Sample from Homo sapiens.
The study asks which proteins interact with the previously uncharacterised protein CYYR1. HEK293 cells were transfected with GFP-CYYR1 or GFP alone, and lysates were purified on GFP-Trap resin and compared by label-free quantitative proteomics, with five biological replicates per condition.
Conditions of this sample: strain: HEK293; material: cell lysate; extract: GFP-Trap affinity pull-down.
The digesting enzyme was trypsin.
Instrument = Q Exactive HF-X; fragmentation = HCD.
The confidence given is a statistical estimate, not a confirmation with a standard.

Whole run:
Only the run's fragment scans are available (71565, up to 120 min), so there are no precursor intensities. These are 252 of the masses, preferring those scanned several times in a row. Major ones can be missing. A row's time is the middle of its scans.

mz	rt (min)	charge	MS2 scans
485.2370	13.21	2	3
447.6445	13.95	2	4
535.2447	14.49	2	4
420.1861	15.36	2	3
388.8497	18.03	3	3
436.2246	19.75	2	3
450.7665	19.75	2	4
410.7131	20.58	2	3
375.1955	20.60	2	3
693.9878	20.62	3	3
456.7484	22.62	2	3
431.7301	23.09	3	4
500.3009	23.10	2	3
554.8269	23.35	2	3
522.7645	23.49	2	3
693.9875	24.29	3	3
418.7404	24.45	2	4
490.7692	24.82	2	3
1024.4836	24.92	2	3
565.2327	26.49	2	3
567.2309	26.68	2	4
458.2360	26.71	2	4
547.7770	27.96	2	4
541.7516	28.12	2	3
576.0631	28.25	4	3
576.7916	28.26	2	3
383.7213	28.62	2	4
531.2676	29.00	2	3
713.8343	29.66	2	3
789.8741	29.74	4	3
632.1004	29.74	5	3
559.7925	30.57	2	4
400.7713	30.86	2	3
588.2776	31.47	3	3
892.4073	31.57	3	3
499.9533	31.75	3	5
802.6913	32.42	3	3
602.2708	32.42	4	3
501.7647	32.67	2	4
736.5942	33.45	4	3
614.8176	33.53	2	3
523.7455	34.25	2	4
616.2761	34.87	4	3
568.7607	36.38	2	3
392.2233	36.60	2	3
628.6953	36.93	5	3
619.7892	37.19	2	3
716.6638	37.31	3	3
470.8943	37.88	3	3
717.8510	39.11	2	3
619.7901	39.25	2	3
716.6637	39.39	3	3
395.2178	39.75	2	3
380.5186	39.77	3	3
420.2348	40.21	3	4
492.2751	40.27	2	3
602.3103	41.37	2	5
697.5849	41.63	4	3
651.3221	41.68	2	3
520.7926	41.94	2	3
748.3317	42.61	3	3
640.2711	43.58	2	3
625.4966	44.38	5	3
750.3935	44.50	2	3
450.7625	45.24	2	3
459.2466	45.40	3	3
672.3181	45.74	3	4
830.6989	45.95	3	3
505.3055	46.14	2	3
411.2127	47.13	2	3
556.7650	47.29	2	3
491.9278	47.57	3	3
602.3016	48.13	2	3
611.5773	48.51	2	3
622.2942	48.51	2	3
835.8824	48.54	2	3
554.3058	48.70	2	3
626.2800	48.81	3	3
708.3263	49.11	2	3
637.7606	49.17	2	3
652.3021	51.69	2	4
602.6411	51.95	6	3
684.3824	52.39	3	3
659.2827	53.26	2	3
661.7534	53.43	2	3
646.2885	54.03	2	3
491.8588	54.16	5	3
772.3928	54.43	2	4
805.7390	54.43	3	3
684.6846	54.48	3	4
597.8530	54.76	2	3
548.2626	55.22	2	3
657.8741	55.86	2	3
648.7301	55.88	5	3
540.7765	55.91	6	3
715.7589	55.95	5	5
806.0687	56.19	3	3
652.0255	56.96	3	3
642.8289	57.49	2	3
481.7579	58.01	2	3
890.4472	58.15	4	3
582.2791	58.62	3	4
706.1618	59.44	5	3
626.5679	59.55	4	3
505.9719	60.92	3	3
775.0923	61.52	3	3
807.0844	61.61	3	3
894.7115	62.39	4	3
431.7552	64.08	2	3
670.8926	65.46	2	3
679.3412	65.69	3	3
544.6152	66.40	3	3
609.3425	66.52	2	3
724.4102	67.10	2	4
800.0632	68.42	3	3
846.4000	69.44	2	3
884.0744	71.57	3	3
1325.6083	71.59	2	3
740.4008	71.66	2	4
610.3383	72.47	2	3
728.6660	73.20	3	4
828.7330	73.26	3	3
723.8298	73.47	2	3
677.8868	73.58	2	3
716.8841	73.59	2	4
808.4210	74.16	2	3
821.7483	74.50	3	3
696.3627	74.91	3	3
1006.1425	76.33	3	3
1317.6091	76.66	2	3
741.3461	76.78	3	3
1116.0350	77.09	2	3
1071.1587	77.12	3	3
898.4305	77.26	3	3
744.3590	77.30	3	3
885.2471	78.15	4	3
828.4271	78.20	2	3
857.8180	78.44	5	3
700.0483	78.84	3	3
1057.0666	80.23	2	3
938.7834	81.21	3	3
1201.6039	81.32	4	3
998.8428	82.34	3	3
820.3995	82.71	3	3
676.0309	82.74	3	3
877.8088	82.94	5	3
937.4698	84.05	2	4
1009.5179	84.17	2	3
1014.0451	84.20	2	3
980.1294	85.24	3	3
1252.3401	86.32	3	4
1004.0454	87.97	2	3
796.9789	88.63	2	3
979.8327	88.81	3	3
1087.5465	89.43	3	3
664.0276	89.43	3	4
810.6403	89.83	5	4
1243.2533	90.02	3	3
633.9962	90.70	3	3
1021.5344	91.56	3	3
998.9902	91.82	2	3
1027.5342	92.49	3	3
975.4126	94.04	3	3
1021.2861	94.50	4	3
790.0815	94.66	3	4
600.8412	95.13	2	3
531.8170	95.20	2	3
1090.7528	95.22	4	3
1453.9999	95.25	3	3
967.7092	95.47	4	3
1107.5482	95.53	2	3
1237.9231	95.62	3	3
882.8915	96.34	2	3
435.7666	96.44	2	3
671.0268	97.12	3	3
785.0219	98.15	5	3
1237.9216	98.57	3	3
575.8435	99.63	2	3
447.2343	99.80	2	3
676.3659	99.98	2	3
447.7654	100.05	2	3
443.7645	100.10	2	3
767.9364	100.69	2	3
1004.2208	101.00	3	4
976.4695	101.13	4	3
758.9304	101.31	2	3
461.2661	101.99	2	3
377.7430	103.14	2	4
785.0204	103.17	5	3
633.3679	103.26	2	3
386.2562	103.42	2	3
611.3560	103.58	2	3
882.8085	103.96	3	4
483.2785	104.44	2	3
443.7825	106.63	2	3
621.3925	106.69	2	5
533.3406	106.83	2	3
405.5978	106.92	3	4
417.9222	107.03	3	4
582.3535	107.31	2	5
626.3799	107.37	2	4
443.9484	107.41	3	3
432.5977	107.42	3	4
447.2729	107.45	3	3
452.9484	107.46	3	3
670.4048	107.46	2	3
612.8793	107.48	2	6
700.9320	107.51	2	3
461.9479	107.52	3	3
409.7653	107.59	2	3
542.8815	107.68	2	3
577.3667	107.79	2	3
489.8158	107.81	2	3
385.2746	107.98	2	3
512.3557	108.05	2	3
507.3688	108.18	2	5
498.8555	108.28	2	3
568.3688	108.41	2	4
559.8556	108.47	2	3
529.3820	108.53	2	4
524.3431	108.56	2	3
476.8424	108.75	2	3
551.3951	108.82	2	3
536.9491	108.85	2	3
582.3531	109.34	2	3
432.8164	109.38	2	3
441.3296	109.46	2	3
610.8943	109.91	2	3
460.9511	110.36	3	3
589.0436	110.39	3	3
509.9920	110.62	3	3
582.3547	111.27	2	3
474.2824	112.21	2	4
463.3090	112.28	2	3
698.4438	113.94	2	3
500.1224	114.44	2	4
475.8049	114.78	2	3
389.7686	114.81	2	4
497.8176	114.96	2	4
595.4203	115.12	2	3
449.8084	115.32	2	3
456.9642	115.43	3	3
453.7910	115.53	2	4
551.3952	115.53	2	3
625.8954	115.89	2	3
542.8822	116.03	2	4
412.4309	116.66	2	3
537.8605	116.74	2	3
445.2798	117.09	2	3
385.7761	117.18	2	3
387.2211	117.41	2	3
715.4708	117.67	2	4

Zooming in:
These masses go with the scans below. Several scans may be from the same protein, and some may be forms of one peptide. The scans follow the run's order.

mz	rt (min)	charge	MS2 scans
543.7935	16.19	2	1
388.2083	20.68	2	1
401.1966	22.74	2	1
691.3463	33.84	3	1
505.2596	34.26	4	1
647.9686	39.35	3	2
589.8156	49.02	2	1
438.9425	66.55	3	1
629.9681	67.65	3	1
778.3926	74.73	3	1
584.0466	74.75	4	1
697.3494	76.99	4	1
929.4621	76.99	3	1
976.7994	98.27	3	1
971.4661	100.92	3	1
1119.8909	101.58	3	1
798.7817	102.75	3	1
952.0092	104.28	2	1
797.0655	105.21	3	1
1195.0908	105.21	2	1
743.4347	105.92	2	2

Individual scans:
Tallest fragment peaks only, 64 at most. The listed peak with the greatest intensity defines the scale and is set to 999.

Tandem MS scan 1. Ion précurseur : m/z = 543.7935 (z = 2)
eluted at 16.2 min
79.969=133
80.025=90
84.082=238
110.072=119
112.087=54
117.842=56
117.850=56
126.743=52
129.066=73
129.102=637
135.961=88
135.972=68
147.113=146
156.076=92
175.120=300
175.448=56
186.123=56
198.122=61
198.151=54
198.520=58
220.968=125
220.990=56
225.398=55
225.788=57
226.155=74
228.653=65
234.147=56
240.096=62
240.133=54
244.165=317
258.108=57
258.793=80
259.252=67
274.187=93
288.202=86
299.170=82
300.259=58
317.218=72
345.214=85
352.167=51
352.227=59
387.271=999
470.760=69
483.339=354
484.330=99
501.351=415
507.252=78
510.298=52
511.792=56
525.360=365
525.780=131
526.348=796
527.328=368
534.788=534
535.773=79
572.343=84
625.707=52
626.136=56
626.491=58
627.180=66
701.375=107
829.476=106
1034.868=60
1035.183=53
Peak annotations:
immonium K-NH3: 84.082
y1-H2O: 129.102
y1: 147.113
y2-H2O: 226.155
b2-H2O: 240.096
y2: 244.165
b2: 258.108
y3: 345.214
y8-NH3²⁺: 470.760
precursor-H2O²⁺: 534.788
y5: 572.343
y6: 701.375
y7: 829.476
Top hit: EQKEVQTPK (prob. 99%)
From: E3 ubiquitin-protein ligase HUWE1 (HUWE1, Q7Z6Z7)

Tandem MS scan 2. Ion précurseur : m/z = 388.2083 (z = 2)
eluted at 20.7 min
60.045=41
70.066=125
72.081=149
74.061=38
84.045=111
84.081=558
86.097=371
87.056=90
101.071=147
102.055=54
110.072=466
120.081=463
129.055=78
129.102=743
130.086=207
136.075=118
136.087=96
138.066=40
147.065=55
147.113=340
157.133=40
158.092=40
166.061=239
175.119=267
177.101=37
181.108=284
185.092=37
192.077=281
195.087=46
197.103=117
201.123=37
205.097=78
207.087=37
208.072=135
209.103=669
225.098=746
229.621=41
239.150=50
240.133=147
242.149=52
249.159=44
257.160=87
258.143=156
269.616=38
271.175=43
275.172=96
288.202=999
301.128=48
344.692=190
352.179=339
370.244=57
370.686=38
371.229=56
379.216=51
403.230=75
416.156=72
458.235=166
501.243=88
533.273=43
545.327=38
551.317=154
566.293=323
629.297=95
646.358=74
Peak annotations: no assignments
Top hit: unknown

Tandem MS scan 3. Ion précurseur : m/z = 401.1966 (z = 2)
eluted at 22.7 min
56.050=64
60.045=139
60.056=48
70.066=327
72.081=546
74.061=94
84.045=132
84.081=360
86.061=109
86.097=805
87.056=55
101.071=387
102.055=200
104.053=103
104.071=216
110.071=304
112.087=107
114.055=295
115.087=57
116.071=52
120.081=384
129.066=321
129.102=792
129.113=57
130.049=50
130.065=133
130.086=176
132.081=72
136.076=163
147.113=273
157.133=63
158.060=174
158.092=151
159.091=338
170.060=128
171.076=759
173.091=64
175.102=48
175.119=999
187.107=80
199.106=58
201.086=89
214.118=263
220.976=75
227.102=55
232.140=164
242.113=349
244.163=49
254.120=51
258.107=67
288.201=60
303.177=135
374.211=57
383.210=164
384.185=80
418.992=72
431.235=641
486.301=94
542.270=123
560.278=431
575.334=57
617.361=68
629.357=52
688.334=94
Peak annotations:
immonium E-H2O: 84.045
a1: 86.061
immonium E: 102.055
immonium R-NH3: 112.087
b1: 114.055
immonium R: 129.113
y1-NH3: 158.092
b2: 171.076
y1: 175.119
a3: 214.118
y2: 232.140
b3: 242.113
int(GAE): 258.107
y3: 303.177
y4: 374.211
y5: 431.235
y6-H2O: 542.270
y6: 560.278
y8: 688.334
Top hit: (+42.01)-AGAEGAAGR (prob. 99%)
From: Putative E3 ubiquitin-protein ligase UBR7 (UBR7, Q8N806)

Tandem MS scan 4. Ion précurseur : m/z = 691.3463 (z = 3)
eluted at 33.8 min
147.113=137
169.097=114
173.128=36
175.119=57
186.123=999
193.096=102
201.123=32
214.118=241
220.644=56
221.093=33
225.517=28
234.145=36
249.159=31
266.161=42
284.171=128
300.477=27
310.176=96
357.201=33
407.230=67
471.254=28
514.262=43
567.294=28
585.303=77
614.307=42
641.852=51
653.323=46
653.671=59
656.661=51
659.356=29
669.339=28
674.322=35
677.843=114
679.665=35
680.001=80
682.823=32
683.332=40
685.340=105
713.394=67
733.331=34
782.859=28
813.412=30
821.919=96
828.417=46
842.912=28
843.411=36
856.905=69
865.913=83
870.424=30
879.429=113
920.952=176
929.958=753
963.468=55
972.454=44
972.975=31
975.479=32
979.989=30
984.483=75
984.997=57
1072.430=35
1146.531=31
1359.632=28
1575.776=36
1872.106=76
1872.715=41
Peak annotations:
y1: 147.113
int(VT-CO): 173.128
a2: 186.123
int(VT): 201.123
b2: 214.118
y2-H2O: 266.161
y2: 284.171
y6²⁺: 357.201
y8²⁺: 471.254
y4: 514.262
y5-H2O: 567.294
y5: 585.303
precursor-H2O³⁺: 685.340
y6: 713.394
y14-NH3²⁺: 813.412
y14²⁺: 821.919
y7: 828.417
y15-H2O²⁺: 870.424
y15²⁺: 879.429
y16-H2O²⁺: 920.952
y16²⁺: 929.958
b17²⁺: 963.468
b9-H2O: 984.483
b12: 1359.632
Top hit: NVTDSLRESEIDKATEHK (prob. 99%)
From: Oxysterol-binding protein-related protein 11 (OSBPL11, Q9BXB4)

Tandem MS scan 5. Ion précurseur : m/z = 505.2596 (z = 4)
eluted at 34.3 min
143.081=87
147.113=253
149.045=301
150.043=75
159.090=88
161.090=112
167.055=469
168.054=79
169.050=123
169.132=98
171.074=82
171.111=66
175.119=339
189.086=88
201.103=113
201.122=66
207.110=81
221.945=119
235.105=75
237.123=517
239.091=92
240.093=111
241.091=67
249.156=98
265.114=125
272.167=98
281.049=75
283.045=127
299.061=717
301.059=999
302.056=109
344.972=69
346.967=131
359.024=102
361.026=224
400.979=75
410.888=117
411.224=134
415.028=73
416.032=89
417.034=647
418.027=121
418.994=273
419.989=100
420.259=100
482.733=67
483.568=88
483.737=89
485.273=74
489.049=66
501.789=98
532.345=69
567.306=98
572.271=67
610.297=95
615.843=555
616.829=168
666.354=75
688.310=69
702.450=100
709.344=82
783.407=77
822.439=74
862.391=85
Peak annotations:
y1: 147.113
a2: 237.123
b2: 265.114
y10³⁺: 410.888
y10³⁺ isotope: 411.224
y7²⁺: 420.259
y8²⁺: 501.789
y4: 532.345
y9²⁺: 567.306
y10²⁺: 615.843
y11²⁺: 666.354
y6: 702.450
y13²⁺: 783.407
Top hit: TYSTSFTPMYHAVTKRK (prob. 99%)
From: Glutathione reductase, mitochondrial (GSR, P00390)

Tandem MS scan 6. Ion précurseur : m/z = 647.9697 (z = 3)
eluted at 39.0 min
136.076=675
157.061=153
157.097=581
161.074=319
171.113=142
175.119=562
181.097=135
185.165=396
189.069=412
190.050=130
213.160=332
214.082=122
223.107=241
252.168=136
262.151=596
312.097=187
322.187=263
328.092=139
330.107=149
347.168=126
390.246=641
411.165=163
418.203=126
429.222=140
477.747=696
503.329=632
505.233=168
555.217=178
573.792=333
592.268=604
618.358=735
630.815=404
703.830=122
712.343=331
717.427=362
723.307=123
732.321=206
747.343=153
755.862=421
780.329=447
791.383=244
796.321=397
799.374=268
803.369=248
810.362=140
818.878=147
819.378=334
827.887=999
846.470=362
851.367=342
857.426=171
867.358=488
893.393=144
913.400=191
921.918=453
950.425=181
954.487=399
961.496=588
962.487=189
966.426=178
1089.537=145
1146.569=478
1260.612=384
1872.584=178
Peak annotations:
immonium Y: 136.076
b2: 157.097
int(GM-CO): 161.074
y1: 175.119
int(GM): 189.069
y4²⁺: 252.168
y2: 262.151
y3: 390.246
y4: 503.329
y10²⁺: 573.792
y5: 618.358
y11²⁺: 630.815
y12-NH3²⁺: 703.830
y12²⁺: 712.343
y6: 717.427
y13-NH3²⁺: 747.343
y13²⁺: 755.862
b8: 796.321
y14²⁺: 799.374
y15-H2O²⁺: 818.878
y15-NH3²⁺: 819.378
y15²⁺: 827.887
y7: 846.470
y16²⁺: 893.393
y17-NH3²⁺: 913.400
y17²⁺: 921.918
y8: 961.496
y9: 1089.537
y10: 1146.569
y11: 1260.612
Top hit: VGMGSSYNGQDEVDIKSR (prob. 99%)
From: Alpha-ketoglutarate-dependent dioxygenase FTO (FTO, Q9C0B1)

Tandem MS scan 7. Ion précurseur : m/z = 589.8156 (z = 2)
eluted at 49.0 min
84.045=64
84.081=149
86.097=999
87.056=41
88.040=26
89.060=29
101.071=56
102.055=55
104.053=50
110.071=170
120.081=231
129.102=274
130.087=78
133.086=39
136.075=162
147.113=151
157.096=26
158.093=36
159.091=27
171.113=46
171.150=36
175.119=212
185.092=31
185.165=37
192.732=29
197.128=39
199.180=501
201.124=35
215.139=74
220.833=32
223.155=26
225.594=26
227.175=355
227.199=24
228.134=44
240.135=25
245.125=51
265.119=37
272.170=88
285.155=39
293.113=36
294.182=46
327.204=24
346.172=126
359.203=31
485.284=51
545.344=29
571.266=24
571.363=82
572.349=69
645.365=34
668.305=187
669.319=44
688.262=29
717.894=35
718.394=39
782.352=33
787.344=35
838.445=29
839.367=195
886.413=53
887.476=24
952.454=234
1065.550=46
Peak annotations:
immonium K-NH3: 84.081
immonium L/I: 86.097
immonium N: 87.056
y1-H2O: 129.102
y1-NH3: 130.087
immonium Y: 136.075
y1: 147.113
int(IG): 171.113
a2: 199.180
b2: 227.175
int(TY): 265.119
int(IGN): 285.155
y6: 668.305
y7: 782.352
y8: 839.367
y9: 952.454
Top hit: ILIGNPGCTYK (prob. 99%)
From: Alpha-ketoglutarate-dependent dioxygenase FTO (FTO, Q9C0B1)

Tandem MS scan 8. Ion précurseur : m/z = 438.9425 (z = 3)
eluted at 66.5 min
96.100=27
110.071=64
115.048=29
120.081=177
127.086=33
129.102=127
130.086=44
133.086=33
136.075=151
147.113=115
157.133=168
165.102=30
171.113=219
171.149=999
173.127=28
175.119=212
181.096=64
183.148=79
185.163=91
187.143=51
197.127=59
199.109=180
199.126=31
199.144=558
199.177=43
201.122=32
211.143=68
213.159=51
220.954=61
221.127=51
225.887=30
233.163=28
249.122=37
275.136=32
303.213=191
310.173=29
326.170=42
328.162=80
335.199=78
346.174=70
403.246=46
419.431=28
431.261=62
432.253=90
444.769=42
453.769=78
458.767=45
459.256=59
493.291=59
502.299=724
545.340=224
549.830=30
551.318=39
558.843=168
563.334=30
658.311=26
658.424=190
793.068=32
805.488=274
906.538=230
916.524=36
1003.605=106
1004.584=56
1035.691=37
Peak annotations:
immonium F: 120.081
int(PT-CO): 171.113
a2: 171.149
y1: 175.119
int(PT-H2O): 181.096
int(LP-CO): 183.148
int(VL-CO): 185.163
int(PT): 199.109
b2: 199.144
int(LP): 211.143
int(VL): 213.159
int(TF-CO): 221.127
int(TF): 249.122
y2: 303.213
int(PTF-H2O): 328.162
y8³⁺: 335.199
int(PTF): 346.174
y6²⁺: 403.246
y3: 432.253
y7-H2O²⁺: 444.769
y7²⁺: 453.769
int(LPTF): 459.256
y8-H2O²⁺: 493.291
y8²⁺: 502.299
y4: 545.340
y9-H2O²⁺: 549.830
y9²⁺: 558.843
y5: 658.424
y6: 805.488
y7: 906.538
Top hit: VVLPTFILEKR (prob. 99%)
From: Oxysterol-binding protein-related protein 11 (OSBPL11, Q9BXB4) (or a close relative)

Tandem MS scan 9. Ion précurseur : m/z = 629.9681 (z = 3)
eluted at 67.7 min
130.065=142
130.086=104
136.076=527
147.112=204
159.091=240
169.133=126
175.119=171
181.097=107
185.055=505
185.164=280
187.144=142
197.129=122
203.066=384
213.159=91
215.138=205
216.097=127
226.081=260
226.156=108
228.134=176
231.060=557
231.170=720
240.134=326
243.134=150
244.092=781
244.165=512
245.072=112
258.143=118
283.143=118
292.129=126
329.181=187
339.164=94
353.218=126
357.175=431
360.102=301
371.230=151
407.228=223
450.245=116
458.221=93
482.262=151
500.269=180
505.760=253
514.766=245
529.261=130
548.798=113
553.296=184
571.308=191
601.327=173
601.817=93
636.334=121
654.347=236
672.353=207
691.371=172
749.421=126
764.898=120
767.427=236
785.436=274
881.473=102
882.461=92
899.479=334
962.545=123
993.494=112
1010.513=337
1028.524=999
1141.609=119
Peak annotations:
y1-NH3: 130.086
immonium Y: 136.076
y1: 147.112
immonium W: 159.091
a2: 203.066
y2-H2O: 226.156
b2: 231.060
y2: 244.165
b3: 360.102
y3: 407.228
y10²⁺: 691.371
y11²⁺: 764.898
y7: 962.545
Top hit: DDEFYQQWQLKYPK (prob. 99%)
From: Alpha-ketoglutarate-dependent dioxygenase FTO (FTO, Q9C0B1)

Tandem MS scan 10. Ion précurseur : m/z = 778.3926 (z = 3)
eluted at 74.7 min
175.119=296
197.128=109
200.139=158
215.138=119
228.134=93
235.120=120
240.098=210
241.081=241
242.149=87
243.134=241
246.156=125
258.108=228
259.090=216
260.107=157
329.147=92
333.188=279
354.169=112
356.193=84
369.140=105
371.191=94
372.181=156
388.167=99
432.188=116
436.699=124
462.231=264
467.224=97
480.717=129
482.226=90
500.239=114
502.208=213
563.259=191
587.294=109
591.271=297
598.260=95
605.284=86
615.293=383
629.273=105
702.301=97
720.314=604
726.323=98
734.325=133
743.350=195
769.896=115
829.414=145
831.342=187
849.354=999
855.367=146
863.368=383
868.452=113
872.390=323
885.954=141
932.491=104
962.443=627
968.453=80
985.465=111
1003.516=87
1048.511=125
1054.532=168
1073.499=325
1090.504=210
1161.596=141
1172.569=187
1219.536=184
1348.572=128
Peak annotations:
y2: 329.147
b7²⁺: 432.188
b8²⁺: 480.717
y4: 563.259
b5: 605.284
b6: 734.325
b14²⁺: 829.414
b7: 863.368
b15²⁺: 885.954
y8: 1048.511
b9: 1073.499
y9: 1161.596
b10: 1172.569
Top hit: RYGPMEEPLVIEKDLPHYF (prob. 99%)
From: Phospholipid hydroperoxide glutathione peroxidase GPX4 (GPX4, P36969)
Likely also present: MQQNIQELEEQLEEEESAR [z=3] - y1 175.119, y2 246.156, b2 260.107, y3 333.188, y4 462.231, b4 502.208, y5 591.271, b5 615.293, y6 720.314, b6 743.350, y7 849.354, b7 872.390, y8 962.443, y9 1090.504, y10 1219.536

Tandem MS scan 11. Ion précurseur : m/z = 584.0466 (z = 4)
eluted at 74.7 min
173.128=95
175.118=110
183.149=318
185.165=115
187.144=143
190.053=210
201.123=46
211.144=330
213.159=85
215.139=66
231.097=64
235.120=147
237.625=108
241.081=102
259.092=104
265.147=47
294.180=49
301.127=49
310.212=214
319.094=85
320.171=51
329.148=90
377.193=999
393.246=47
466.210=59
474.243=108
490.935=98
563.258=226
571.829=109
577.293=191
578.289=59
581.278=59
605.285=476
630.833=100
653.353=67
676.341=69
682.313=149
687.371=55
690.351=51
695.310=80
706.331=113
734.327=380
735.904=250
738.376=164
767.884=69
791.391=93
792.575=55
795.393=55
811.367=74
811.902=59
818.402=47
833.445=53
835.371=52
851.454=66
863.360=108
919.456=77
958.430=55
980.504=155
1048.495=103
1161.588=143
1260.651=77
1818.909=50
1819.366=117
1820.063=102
Same neutral mass as scan 10, in a different charge state and at about the same time. Recurring here: scan 10's b5, b6, b7, y2, y4, y8 and y9.
Peak annotations:
int(PL-CO): 183.149
int(LV-CO): 185.165
int(PL): 211.144
int(LV): 213.159
int(EE-CO): 231.097
b4²⁺: 237.625
int(EE-H2O): 241.081
int(EE): 259.092
int(HY): 301.127
int(PLV): 310.212
b2: 320.171
y2: 329.148
b3: 377.193
y3: 466.210
b4: 474.243
y12³⁺: 490.935
y4: 563.258
b5: 605.285
y10²⁺: 630.833
y5: 676.341
y11²⁺: 687.371
a6: 706.331
b6: 734.327
y12²⁺: 735.904
a7: 835.371
b7: 863.360
y7: 919.456
y8: 1048.495
y9: 1161.588
y10: 1260.651
Top hit: RYGPMEEPLVIEKDLPHYF (prob. 99%)
From: Phospholipid hydroperoxide glutathione peroxidase GPX4 (GPX4, P36969)

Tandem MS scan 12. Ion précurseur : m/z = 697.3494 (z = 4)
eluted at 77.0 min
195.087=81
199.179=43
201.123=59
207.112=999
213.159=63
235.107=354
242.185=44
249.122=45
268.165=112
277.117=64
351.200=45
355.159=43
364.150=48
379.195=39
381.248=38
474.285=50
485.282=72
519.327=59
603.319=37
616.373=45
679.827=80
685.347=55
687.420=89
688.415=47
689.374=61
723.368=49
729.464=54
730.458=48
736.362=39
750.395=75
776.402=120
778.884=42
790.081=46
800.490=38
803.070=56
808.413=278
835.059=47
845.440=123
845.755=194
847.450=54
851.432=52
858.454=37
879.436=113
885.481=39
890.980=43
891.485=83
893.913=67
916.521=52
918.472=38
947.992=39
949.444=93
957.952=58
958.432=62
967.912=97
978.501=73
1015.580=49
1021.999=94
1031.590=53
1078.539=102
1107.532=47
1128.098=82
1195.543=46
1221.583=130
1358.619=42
Peak annotations:
a2: 207.112
int(VL): 213.159
b2: 235.107
int(LK): 242.185
int(FE-CO): 249.122
int(PAV): 268.165
int(FE): 277.117
b3: 364.150
int(PAVL): 381.248
y3: 474.285
y4: 603.319
y10²⁺: 679.827
y11²⁺: 736.362
y5: 750.395
y20³⁺: 808.413
y21³⁺: 851.432
y6: 879.436
y14²⁺: 893.913
y15-NH3²⁺: 949.444
y15²⁺: 957.952
y7: 978.501
y16²⁺: 1021.999
y17²⁺: 1078.539
y8: 1107.532
y9: 1221.583
Top hit: SFEPAVLKQGEEIHNEVEFEWLR (prob. 99%)
From: Alpha-ketoglutarate-dependent dioxygenase FTO (FTO, Q9C0B1)

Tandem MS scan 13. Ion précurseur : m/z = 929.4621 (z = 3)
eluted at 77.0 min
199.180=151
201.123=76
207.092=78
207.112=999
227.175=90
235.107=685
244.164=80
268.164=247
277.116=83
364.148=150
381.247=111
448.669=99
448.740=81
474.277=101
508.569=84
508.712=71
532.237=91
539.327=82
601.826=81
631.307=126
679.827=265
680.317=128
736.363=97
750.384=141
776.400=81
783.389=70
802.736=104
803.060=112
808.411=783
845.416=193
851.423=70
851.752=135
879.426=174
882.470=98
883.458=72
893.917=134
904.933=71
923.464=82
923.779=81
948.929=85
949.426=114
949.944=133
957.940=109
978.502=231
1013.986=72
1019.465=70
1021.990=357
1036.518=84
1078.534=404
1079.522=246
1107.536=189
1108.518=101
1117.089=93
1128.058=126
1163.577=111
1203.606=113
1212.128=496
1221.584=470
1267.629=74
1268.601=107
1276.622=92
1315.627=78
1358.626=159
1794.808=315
The same neutral mass as scan 12, at another charge and at about the same time. The peaks in common include that scan's y10²⁺, y11²⁺, y14²⁺, y15²⁺, y16²⁺, y17²⁺, y20³⁺ and y21³⁺.
Peak annotations:
a2: 207.112
b2: 235.107
int(PAV): 268.164
int(FE): 277.116
b3: 364.148
int(PAVL): 381.247
y3: 474.277
b5: 532.237
b6: 631.307
y10²⁺: 679.827
y11²⁺: 736.363
y5: 750.384
b14²⁺: 783.389
y20³⁺: 808.411
y21³⁺: 851.423
y21³⁺ isotope: 851.752
y6: 879.426
y14²⁺: 893.917
b16²⁺: 904.933
precursor-H2O³⁺: 923.464
precursor-NH3³⁺: 923.779
y15-H2O²⁺: 948.929
y15-NH3²⁺: 949.426
y15²⁺: 957.940
y7: 978.502
y16²⁺: 1021.990
y17²⁺: 1078.534
y8: 1107.536
y18²⁺: 1128.058
y19²⁺: 1163.577
y20-NH3²⁺: 1203.606
y20²⁺: 1212.128
y9: 1221.584
y21-H2O²⁺: 1267.629
y21²⁺: 1276.622
b12: 1315.627
y10: 1358.626
Top hit: SFEPAVLKQGEEIHNEVEFEWLR (prob. 99%)
From: Alpha-ketoglutarate-dependent dioxygenase FTO (FTO, Q9C0B1)

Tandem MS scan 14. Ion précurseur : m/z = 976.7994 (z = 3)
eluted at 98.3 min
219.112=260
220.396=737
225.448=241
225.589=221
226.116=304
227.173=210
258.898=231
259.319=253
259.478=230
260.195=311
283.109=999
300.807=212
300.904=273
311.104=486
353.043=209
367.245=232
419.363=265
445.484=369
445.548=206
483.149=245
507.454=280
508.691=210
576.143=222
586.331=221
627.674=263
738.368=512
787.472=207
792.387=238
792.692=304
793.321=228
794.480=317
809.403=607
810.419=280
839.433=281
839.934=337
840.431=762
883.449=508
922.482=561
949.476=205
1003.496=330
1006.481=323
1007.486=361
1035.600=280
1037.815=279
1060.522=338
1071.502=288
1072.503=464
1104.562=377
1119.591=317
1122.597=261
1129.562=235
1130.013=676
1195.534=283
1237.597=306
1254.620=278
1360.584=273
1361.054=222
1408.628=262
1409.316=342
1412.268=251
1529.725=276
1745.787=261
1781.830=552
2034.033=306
Peak annotations:
a2: 283.109
b2: 311.104
b4: 483.149
y6: 738.368
y7-NH3: 792.387
y7: 809.403
y8: 922.482
b9-CH4SO: 1006.481
b9-CH4SO isotope: 1007.486
y10: 1122.597
y13: 1529.725
y15: 1745.787
Top hit: M(+15.99)YGDLDVLFLTDEYDTVLAYENKGK (prob. 90%)
From: Putative E3 ubiquitin-protein ligase UBR7 (UBR7, Q8N806)

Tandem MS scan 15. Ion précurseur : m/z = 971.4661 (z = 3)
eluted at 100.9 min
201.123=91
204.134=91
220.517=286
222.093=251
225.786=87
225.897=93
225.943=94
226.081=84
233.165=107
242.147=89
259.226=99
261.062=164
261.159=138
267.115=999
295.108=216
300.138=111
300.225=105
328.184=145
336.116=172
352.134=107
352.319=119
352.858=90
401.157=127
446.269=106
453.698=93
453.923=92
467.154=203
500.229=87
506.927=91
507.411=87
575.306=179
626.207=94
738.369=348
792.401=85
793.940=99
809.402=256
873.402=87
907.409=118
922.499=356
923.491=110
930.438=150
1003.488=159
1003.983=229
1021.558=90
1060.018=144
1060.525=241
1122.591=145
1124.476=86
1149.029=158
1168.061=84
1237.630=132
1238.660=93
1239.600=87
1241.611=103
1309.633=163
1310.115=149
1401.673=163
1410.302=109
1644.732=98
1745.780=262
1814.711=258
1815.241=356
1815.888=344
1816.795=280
Compared with scan 14, the neutral mass is about 16.00 Da lighter. Recurring here: that scan's y6, y7, y8, y10 and y15. Moved by the same mass: scan 14's b2 to 295.108, b4 to 467.154.
Peak annotations:
y2: 204.134
a2: 267.115
b2: 295.108
int(LDV): 328.184
int(YGD): 336.116
b3: 352.134
y4: 446.269
b4: 467.154
y5: 575.306
y6: 738.369
y7: 809.402
y15²⁺: 873.402
b8: 907.409
y8: 922.499
y17²⁺: 1003.488
y17²⁺ isotope: 1003.983
y9: 1021.558
y18²⁺: 1060.018
y18²⁺ isotope: 1060.525
y10: 1122.591
y11: 1237.630
y23²⁺: 1309.633
y14: 1644.732
y15: 1745.780
Top hit: MYGDLDVLFLTDEYDTVLAYENKGK (prob. 99%)
From: Putative E3 ubiquitin-protein ligase UBR7 (UBR7, Q8N806)

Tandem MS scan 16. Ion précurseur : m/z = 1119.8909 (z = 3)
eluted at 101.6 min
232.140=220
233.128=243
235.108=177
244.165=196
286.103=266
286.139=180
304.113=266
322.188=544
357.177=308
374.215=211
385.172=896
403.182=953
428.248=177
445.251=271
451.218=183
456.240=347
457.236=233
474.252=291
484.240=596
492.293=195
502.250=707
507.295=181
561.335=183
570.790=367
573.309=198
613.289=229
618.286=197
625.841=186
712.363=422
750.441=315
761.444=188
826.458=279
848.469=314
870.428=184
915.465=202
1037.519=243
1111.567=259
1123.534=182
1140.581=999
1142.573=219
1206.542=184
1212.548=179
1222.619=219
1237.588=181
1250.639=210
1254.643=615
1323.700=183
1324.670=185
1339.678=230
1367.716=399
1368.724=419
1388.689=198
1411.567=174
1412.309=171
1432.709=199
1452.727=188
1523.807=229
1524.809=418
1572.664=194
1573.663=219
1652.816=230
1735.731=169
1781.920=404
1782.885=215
Peak annotations:
y3: 374.215
y4: 445.251
y10²⁺: 570.790
y5: 573.309
y8: 915.465
y10: 1140.581
y11-NH3: 1237.588
Top hit: AGGLGINLASADTVVIFDSDWNPQNDLQAQAR with an M+1 precursor (prob. 50%); AGGLGIN(+0.98)LASADTVVIFDSDWNPQNDLQAQAR (prob. 5%)
Deamidation and a 13C precursor both add about 1 Da.
From: Chromodomain-helicase-DNA-binding protein 1 (CHD1, O14646) (or a close relative), if the peptide is right

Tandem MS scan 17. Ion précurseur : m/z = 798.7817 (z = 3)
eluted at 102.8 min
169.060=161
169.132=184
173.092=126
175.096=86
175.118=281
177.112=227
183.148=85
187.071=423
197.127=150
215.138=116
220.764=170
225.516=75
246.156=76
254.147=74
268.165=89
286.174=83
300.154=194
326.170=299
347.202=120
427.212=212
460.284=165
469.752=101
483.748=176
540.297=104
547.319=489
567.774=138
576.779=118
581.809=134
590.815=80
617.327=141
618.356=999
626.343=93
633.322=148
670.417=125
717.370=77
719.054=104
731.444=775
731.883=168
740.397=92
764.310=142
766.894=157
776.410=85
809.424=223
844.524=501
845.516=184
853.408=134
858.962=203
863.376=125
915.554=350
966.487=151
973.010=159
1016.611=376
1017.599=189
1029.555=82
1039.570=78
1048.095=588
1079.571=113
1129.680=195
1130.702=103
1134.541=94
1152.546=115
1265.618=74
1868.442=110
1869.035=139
Peak annotations:
b2-H2O: 169.060
int(PV-CO): 169.132
int(TA): 173.092
y1: 175.118
b2: 187.071
int(PV): 197.127
int(LT): 215.138
y2: 246.156
int(GLP): 268.165
int(LTA): 286.174
b3: 300.154
int(PVE): 326.170
y3: 347.202
y4: 460.284
y5: 547.319
b10-H2O²⁺: 567.774
b10²⁺: 576.779
y6: 618.356
b11²⁺: 633.322
y7: 731.444
b13-NH3²⁺: 731.883
b13²⁺: 740.397
b14-H2O²⁺: 766.894
y8: 844.524
y9: 915.554
y10: 1016.611
y19-NH3²⁺: 1039.570
y19²⁺: 1048.095
y11: 1129.680
b10-H2O: 1134.541
b10: 1152.546
Top hit: EGLPVEQRNEILTAILASLTAR (prob. 99%)
From: Alpha-ketoglutarate-dependent dioxygenase FTO (FTO, Q9C0B1)

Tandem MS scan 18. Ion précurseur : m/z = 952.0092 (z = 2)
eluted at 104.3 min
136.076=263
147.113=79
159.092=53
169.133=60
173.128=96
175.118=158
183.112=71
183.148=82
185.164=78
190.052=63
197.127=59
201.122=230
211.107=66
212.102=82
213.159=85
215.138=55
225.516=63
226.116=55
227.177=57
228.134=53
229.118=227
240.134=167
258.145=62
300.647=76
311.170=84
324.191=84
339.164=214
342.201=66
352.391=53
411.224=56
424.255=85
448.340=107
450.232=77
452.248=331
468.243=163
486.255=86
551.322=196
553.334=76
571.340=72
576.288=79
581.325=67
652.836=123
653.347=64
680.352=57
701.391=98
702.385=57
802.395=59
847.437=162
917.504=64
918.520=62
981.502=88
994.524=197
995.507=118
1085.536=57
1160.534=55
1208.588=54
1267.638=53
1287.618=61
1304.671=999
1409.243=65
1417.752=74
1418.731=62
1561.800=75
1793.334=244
Peak annotations:
y1: 175.118
a2: 201.122
b2-H2O: 211.107
b2: 229.118
int(LGS-H2O): 240.134
int(LGS): 258.145
int(PNV): 311.170
b3-H2O: 324.191
b3: 342.201
int(LPNV): 424.255
b5-H2O: 468.243
b5: 486.255
y5: 576.288
b6-H2O: 581.325
y12²⁺: 652.836
y8: 847.437
y9: 994.524
y12: 1304.671
y13: 1417.752
y15: 1561.800
Top hit: EVLGSLPNVFSALCLNAR (prob. 90%)
From: E3 ubiquitin-protein ligase HUWE1 (HUWE1, Q7Z6Z7)

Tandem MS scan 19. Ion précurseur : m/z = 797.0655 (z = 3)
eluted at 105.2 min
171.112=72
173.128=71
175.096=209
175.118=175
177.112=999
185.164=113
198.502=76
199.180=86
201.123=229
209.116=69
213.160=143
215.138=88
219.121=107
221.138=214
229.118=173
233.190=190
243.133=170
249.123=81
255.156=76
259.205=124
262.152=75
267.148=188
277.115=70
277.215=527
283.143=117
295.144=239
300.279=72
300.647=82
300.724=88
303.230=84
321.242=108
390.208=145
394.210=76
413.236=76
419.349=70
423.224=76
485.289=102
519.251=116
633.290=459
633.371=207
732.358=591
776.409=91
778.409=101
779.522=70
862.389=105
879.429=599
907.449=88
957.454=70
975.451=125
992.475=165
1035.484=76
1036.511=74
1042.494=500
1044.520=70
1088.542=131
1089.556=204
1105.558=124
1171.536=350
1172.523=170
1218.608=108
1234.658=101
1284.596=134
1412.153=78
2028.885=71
Peak annotations:
int(GL): 171.112
y1: 175.118
int(VL-CO): 185.164
int(VL): 213.160
int(LE-CO): 215.138
int(LE): 243.133
y2: 262.152
a2: 267.148
b2: 295.144
y3: 390.208
b3: 394.210
int(GLLE): 413.236
y4: 519.251
y5: 633.290
y6: 732.358
y7-NH3: 862.389
y7: 879.429
b9-NH3: 975.451
b9: 992.475
y8: 1042.494
b10-NH3: 1088.542
b10: 1105.558
y9: 1171.536
Top hit: FFVLNNEAGLLEYFVNEQSR (prob. 99%)
From: Oxysterol-binding protein-related protein 11 (OSBPL11, Q9BXB4)

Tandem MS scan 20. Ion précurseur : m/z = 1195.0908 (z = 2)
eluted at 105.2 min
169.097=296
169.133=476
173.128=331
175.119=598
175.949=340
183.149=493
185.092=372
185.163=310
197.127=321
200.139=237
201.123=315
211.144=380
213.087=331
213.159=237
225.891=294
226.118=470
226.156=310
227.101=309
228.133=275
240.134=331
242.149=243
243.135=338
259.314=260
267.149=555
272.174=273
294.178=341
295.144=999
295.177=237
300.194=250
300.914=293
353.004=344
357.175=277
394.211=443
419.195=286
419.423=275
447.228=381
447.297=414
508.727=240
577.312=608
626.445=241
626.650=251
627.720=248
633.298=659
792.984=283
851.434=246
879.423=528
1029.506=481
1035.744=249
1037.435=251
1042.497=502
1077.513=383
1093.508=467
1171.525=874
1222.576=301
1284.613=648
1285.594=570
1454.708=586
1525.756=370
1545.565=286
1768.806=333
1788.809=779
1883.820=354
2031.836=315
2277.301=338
Same neutral mass as scan 19, at another charge and at about the same time. Shared peaks include that scan's b2, b3, y1, y5, y7, y8 and y9.
Peak annotations:
y1: 175.119
int(AGL): 242.149
a2: 267.149
b2: 295.144
b3: 394.211
y5: 633.298
y7: 879.423
y8: 1042.497
y9: 1171.525
y10: 1284.613
y12: 1454.708
y13: 1525.756
Top hit: FFVLNNEAGLLEYFVNEQSR (prob. 99%)
From: Oxysterol-binding protein-related protein 11 (OSBPL11, Q9BXB4)

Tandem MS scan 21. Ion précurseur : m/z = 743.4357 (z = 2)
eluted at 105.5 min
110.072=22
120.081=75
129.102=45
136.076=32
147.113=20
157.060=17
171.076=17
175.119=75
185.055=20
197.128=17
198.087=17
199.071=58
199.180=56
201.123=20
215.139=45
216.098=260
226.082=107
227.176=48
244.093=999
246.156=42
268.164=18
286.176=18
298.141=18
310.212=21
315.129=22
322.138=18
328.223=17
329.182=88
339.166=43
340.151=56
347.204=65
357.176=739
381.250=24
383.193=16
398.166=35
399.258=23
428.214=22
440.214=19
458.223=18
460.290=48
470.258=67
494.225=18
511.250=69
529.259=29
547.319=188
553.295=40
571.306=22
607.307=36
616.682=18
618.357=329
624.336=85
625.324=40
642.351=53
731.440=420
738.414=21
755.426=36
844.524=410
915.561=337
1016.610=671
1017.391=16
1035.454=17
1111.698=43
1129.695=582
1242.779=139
Relative to scan 17, the neutral mass is about 908.47 Da lighter. The peaks in common include that scan's y4, y5, y6, y7, y8, y9, y10 and y11.
Peak annotations:
y1: 175.119
int(LT-H2O): 197.128
int(IL-CO): 199.180
int(SL): 201.123
int(LT): 215.139
a2: 216.098
b2-H2O: 226.082
int(IL): 227.176
b2: 244.093
y2: 246.156
int(LTA-H2O): 268.164
int(LTA): 286.176
int(ILT-H2O): 310.212
int(ILT): 328.223
a3: 329.182
b3-H2O: 339.166
b3-NH3: 340.151
y3: 347.204
b3: 357.176
int(ILTA): 399.258
y4: 460.290
b4: 470.258
y5: 547.319
b5-H2O: 553.295
b5: 571.306
y6: 618.357
b6-H2O: 624.336
b6-NH3: 625.324
b6: 642.351
y7: 731.440
b7: 755.426
y8: 844.524
y9: 915.561
y10: 1016.610
y11: 1129.695
y12: 1242.779
Top hit: NEILTAILASLTAR (prob. 99%)
From: Alpha-ketoglutarate-dependent dioxygenase FTO (FTO, Q9C0B1)

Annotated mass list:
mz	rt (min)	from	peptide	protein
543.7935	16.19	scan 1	EQKEVQTPK	HUWE1
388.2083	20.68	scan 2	unknown	-
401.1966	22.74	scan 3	(+42.01)-AGAEGAAGR	UBR7
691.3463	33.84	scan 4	NVTDSLRESEIDKATEHK	OSBPL11
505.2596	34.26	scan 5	TYSTSFTPMYHAVTKRK	GSR
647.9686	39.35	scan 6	VGMGSSYNGQDEVDIKSR	FTO
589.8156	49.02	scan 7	ILIGNPGCTYK	FTO
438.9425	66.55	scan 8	VVLPTFILEKR	OSBPL11 (or a close relative)
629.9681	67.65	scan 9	DDEFYQQWQLKYPK	FTO
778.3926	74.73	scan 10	RYGPMEEPLVIEKDLPHYF	GPX4
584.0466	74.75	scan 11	RYGPMEEPLVIEKDLPHYF	GPX4
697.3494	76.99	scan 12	SFEPAVLKQGEEIHNEVEFEWLR	FTO
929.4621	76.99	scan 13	SFEPAVLKQGEEIHNEVEFEWLR	FTO
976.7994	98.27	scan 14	M(+15.99)YGDLDVLFLTDEYDTVLAYENKGK	UBR7
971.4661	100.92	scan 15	MYGDLDVLFLTDEYDTVLAYENKGK	UBR7
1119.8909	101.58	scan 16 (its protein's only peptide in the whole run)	AGGLGINLASADTVVIFDSDWNPQNDLQAQAR with an M+1 precursor (uncertain)	CHD1 (or a close relative), if the peptide is right (rests on one peptide)
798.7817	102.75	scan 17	EGLPVEQRNEILTAILASLTAR	FTO
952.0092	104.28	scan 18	EVLGSLPNVFSALCLNAR	HUWE1
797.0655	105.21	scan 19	FFVLNNEAGLLEYFVNEQSR	OSBPL11
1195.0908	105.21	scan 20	FFVLNNEAGLLEYFVNEQSR	OSBPL11
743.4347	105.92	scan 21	NEILTAILASLTAR	FTO

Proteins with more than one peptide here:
- Scans 1 and 18: 2 peptides of E3 ubiquitin-protein ligase HUWE1 (HUWE1, Q7Z6Z7). These scans cover residues 599-616 and 1573-1581 of its 4374 residues.
- Scans 3, 14 and 15: 2 peptides of Putative E3 ubiquitin-protein ligase UBR7 (UBR7, Q8N806). These scans cover residues 2-10 and 322-346 of its 425 residues.
- Scans 4, 8, 19 and 20: 3 peptides of Oxysterol-binding protein-related protein 11 (OSBPL11, Q9BXB4). These scans cover residues 79-98, 386-396 and 680-697 of its 747 residues. 1 of the peptides could also come from a close relative.
- Scans 6, 7, 9, 12, 13, 17 and 21: 6 peptides of Alpha-ketoglutarate-dependent dioxygenase FTO (FTO, Q9C0B1). These scans cover residues 35-48, 97-107, 179-196, 358-380 and 424-445 of its 505 residues.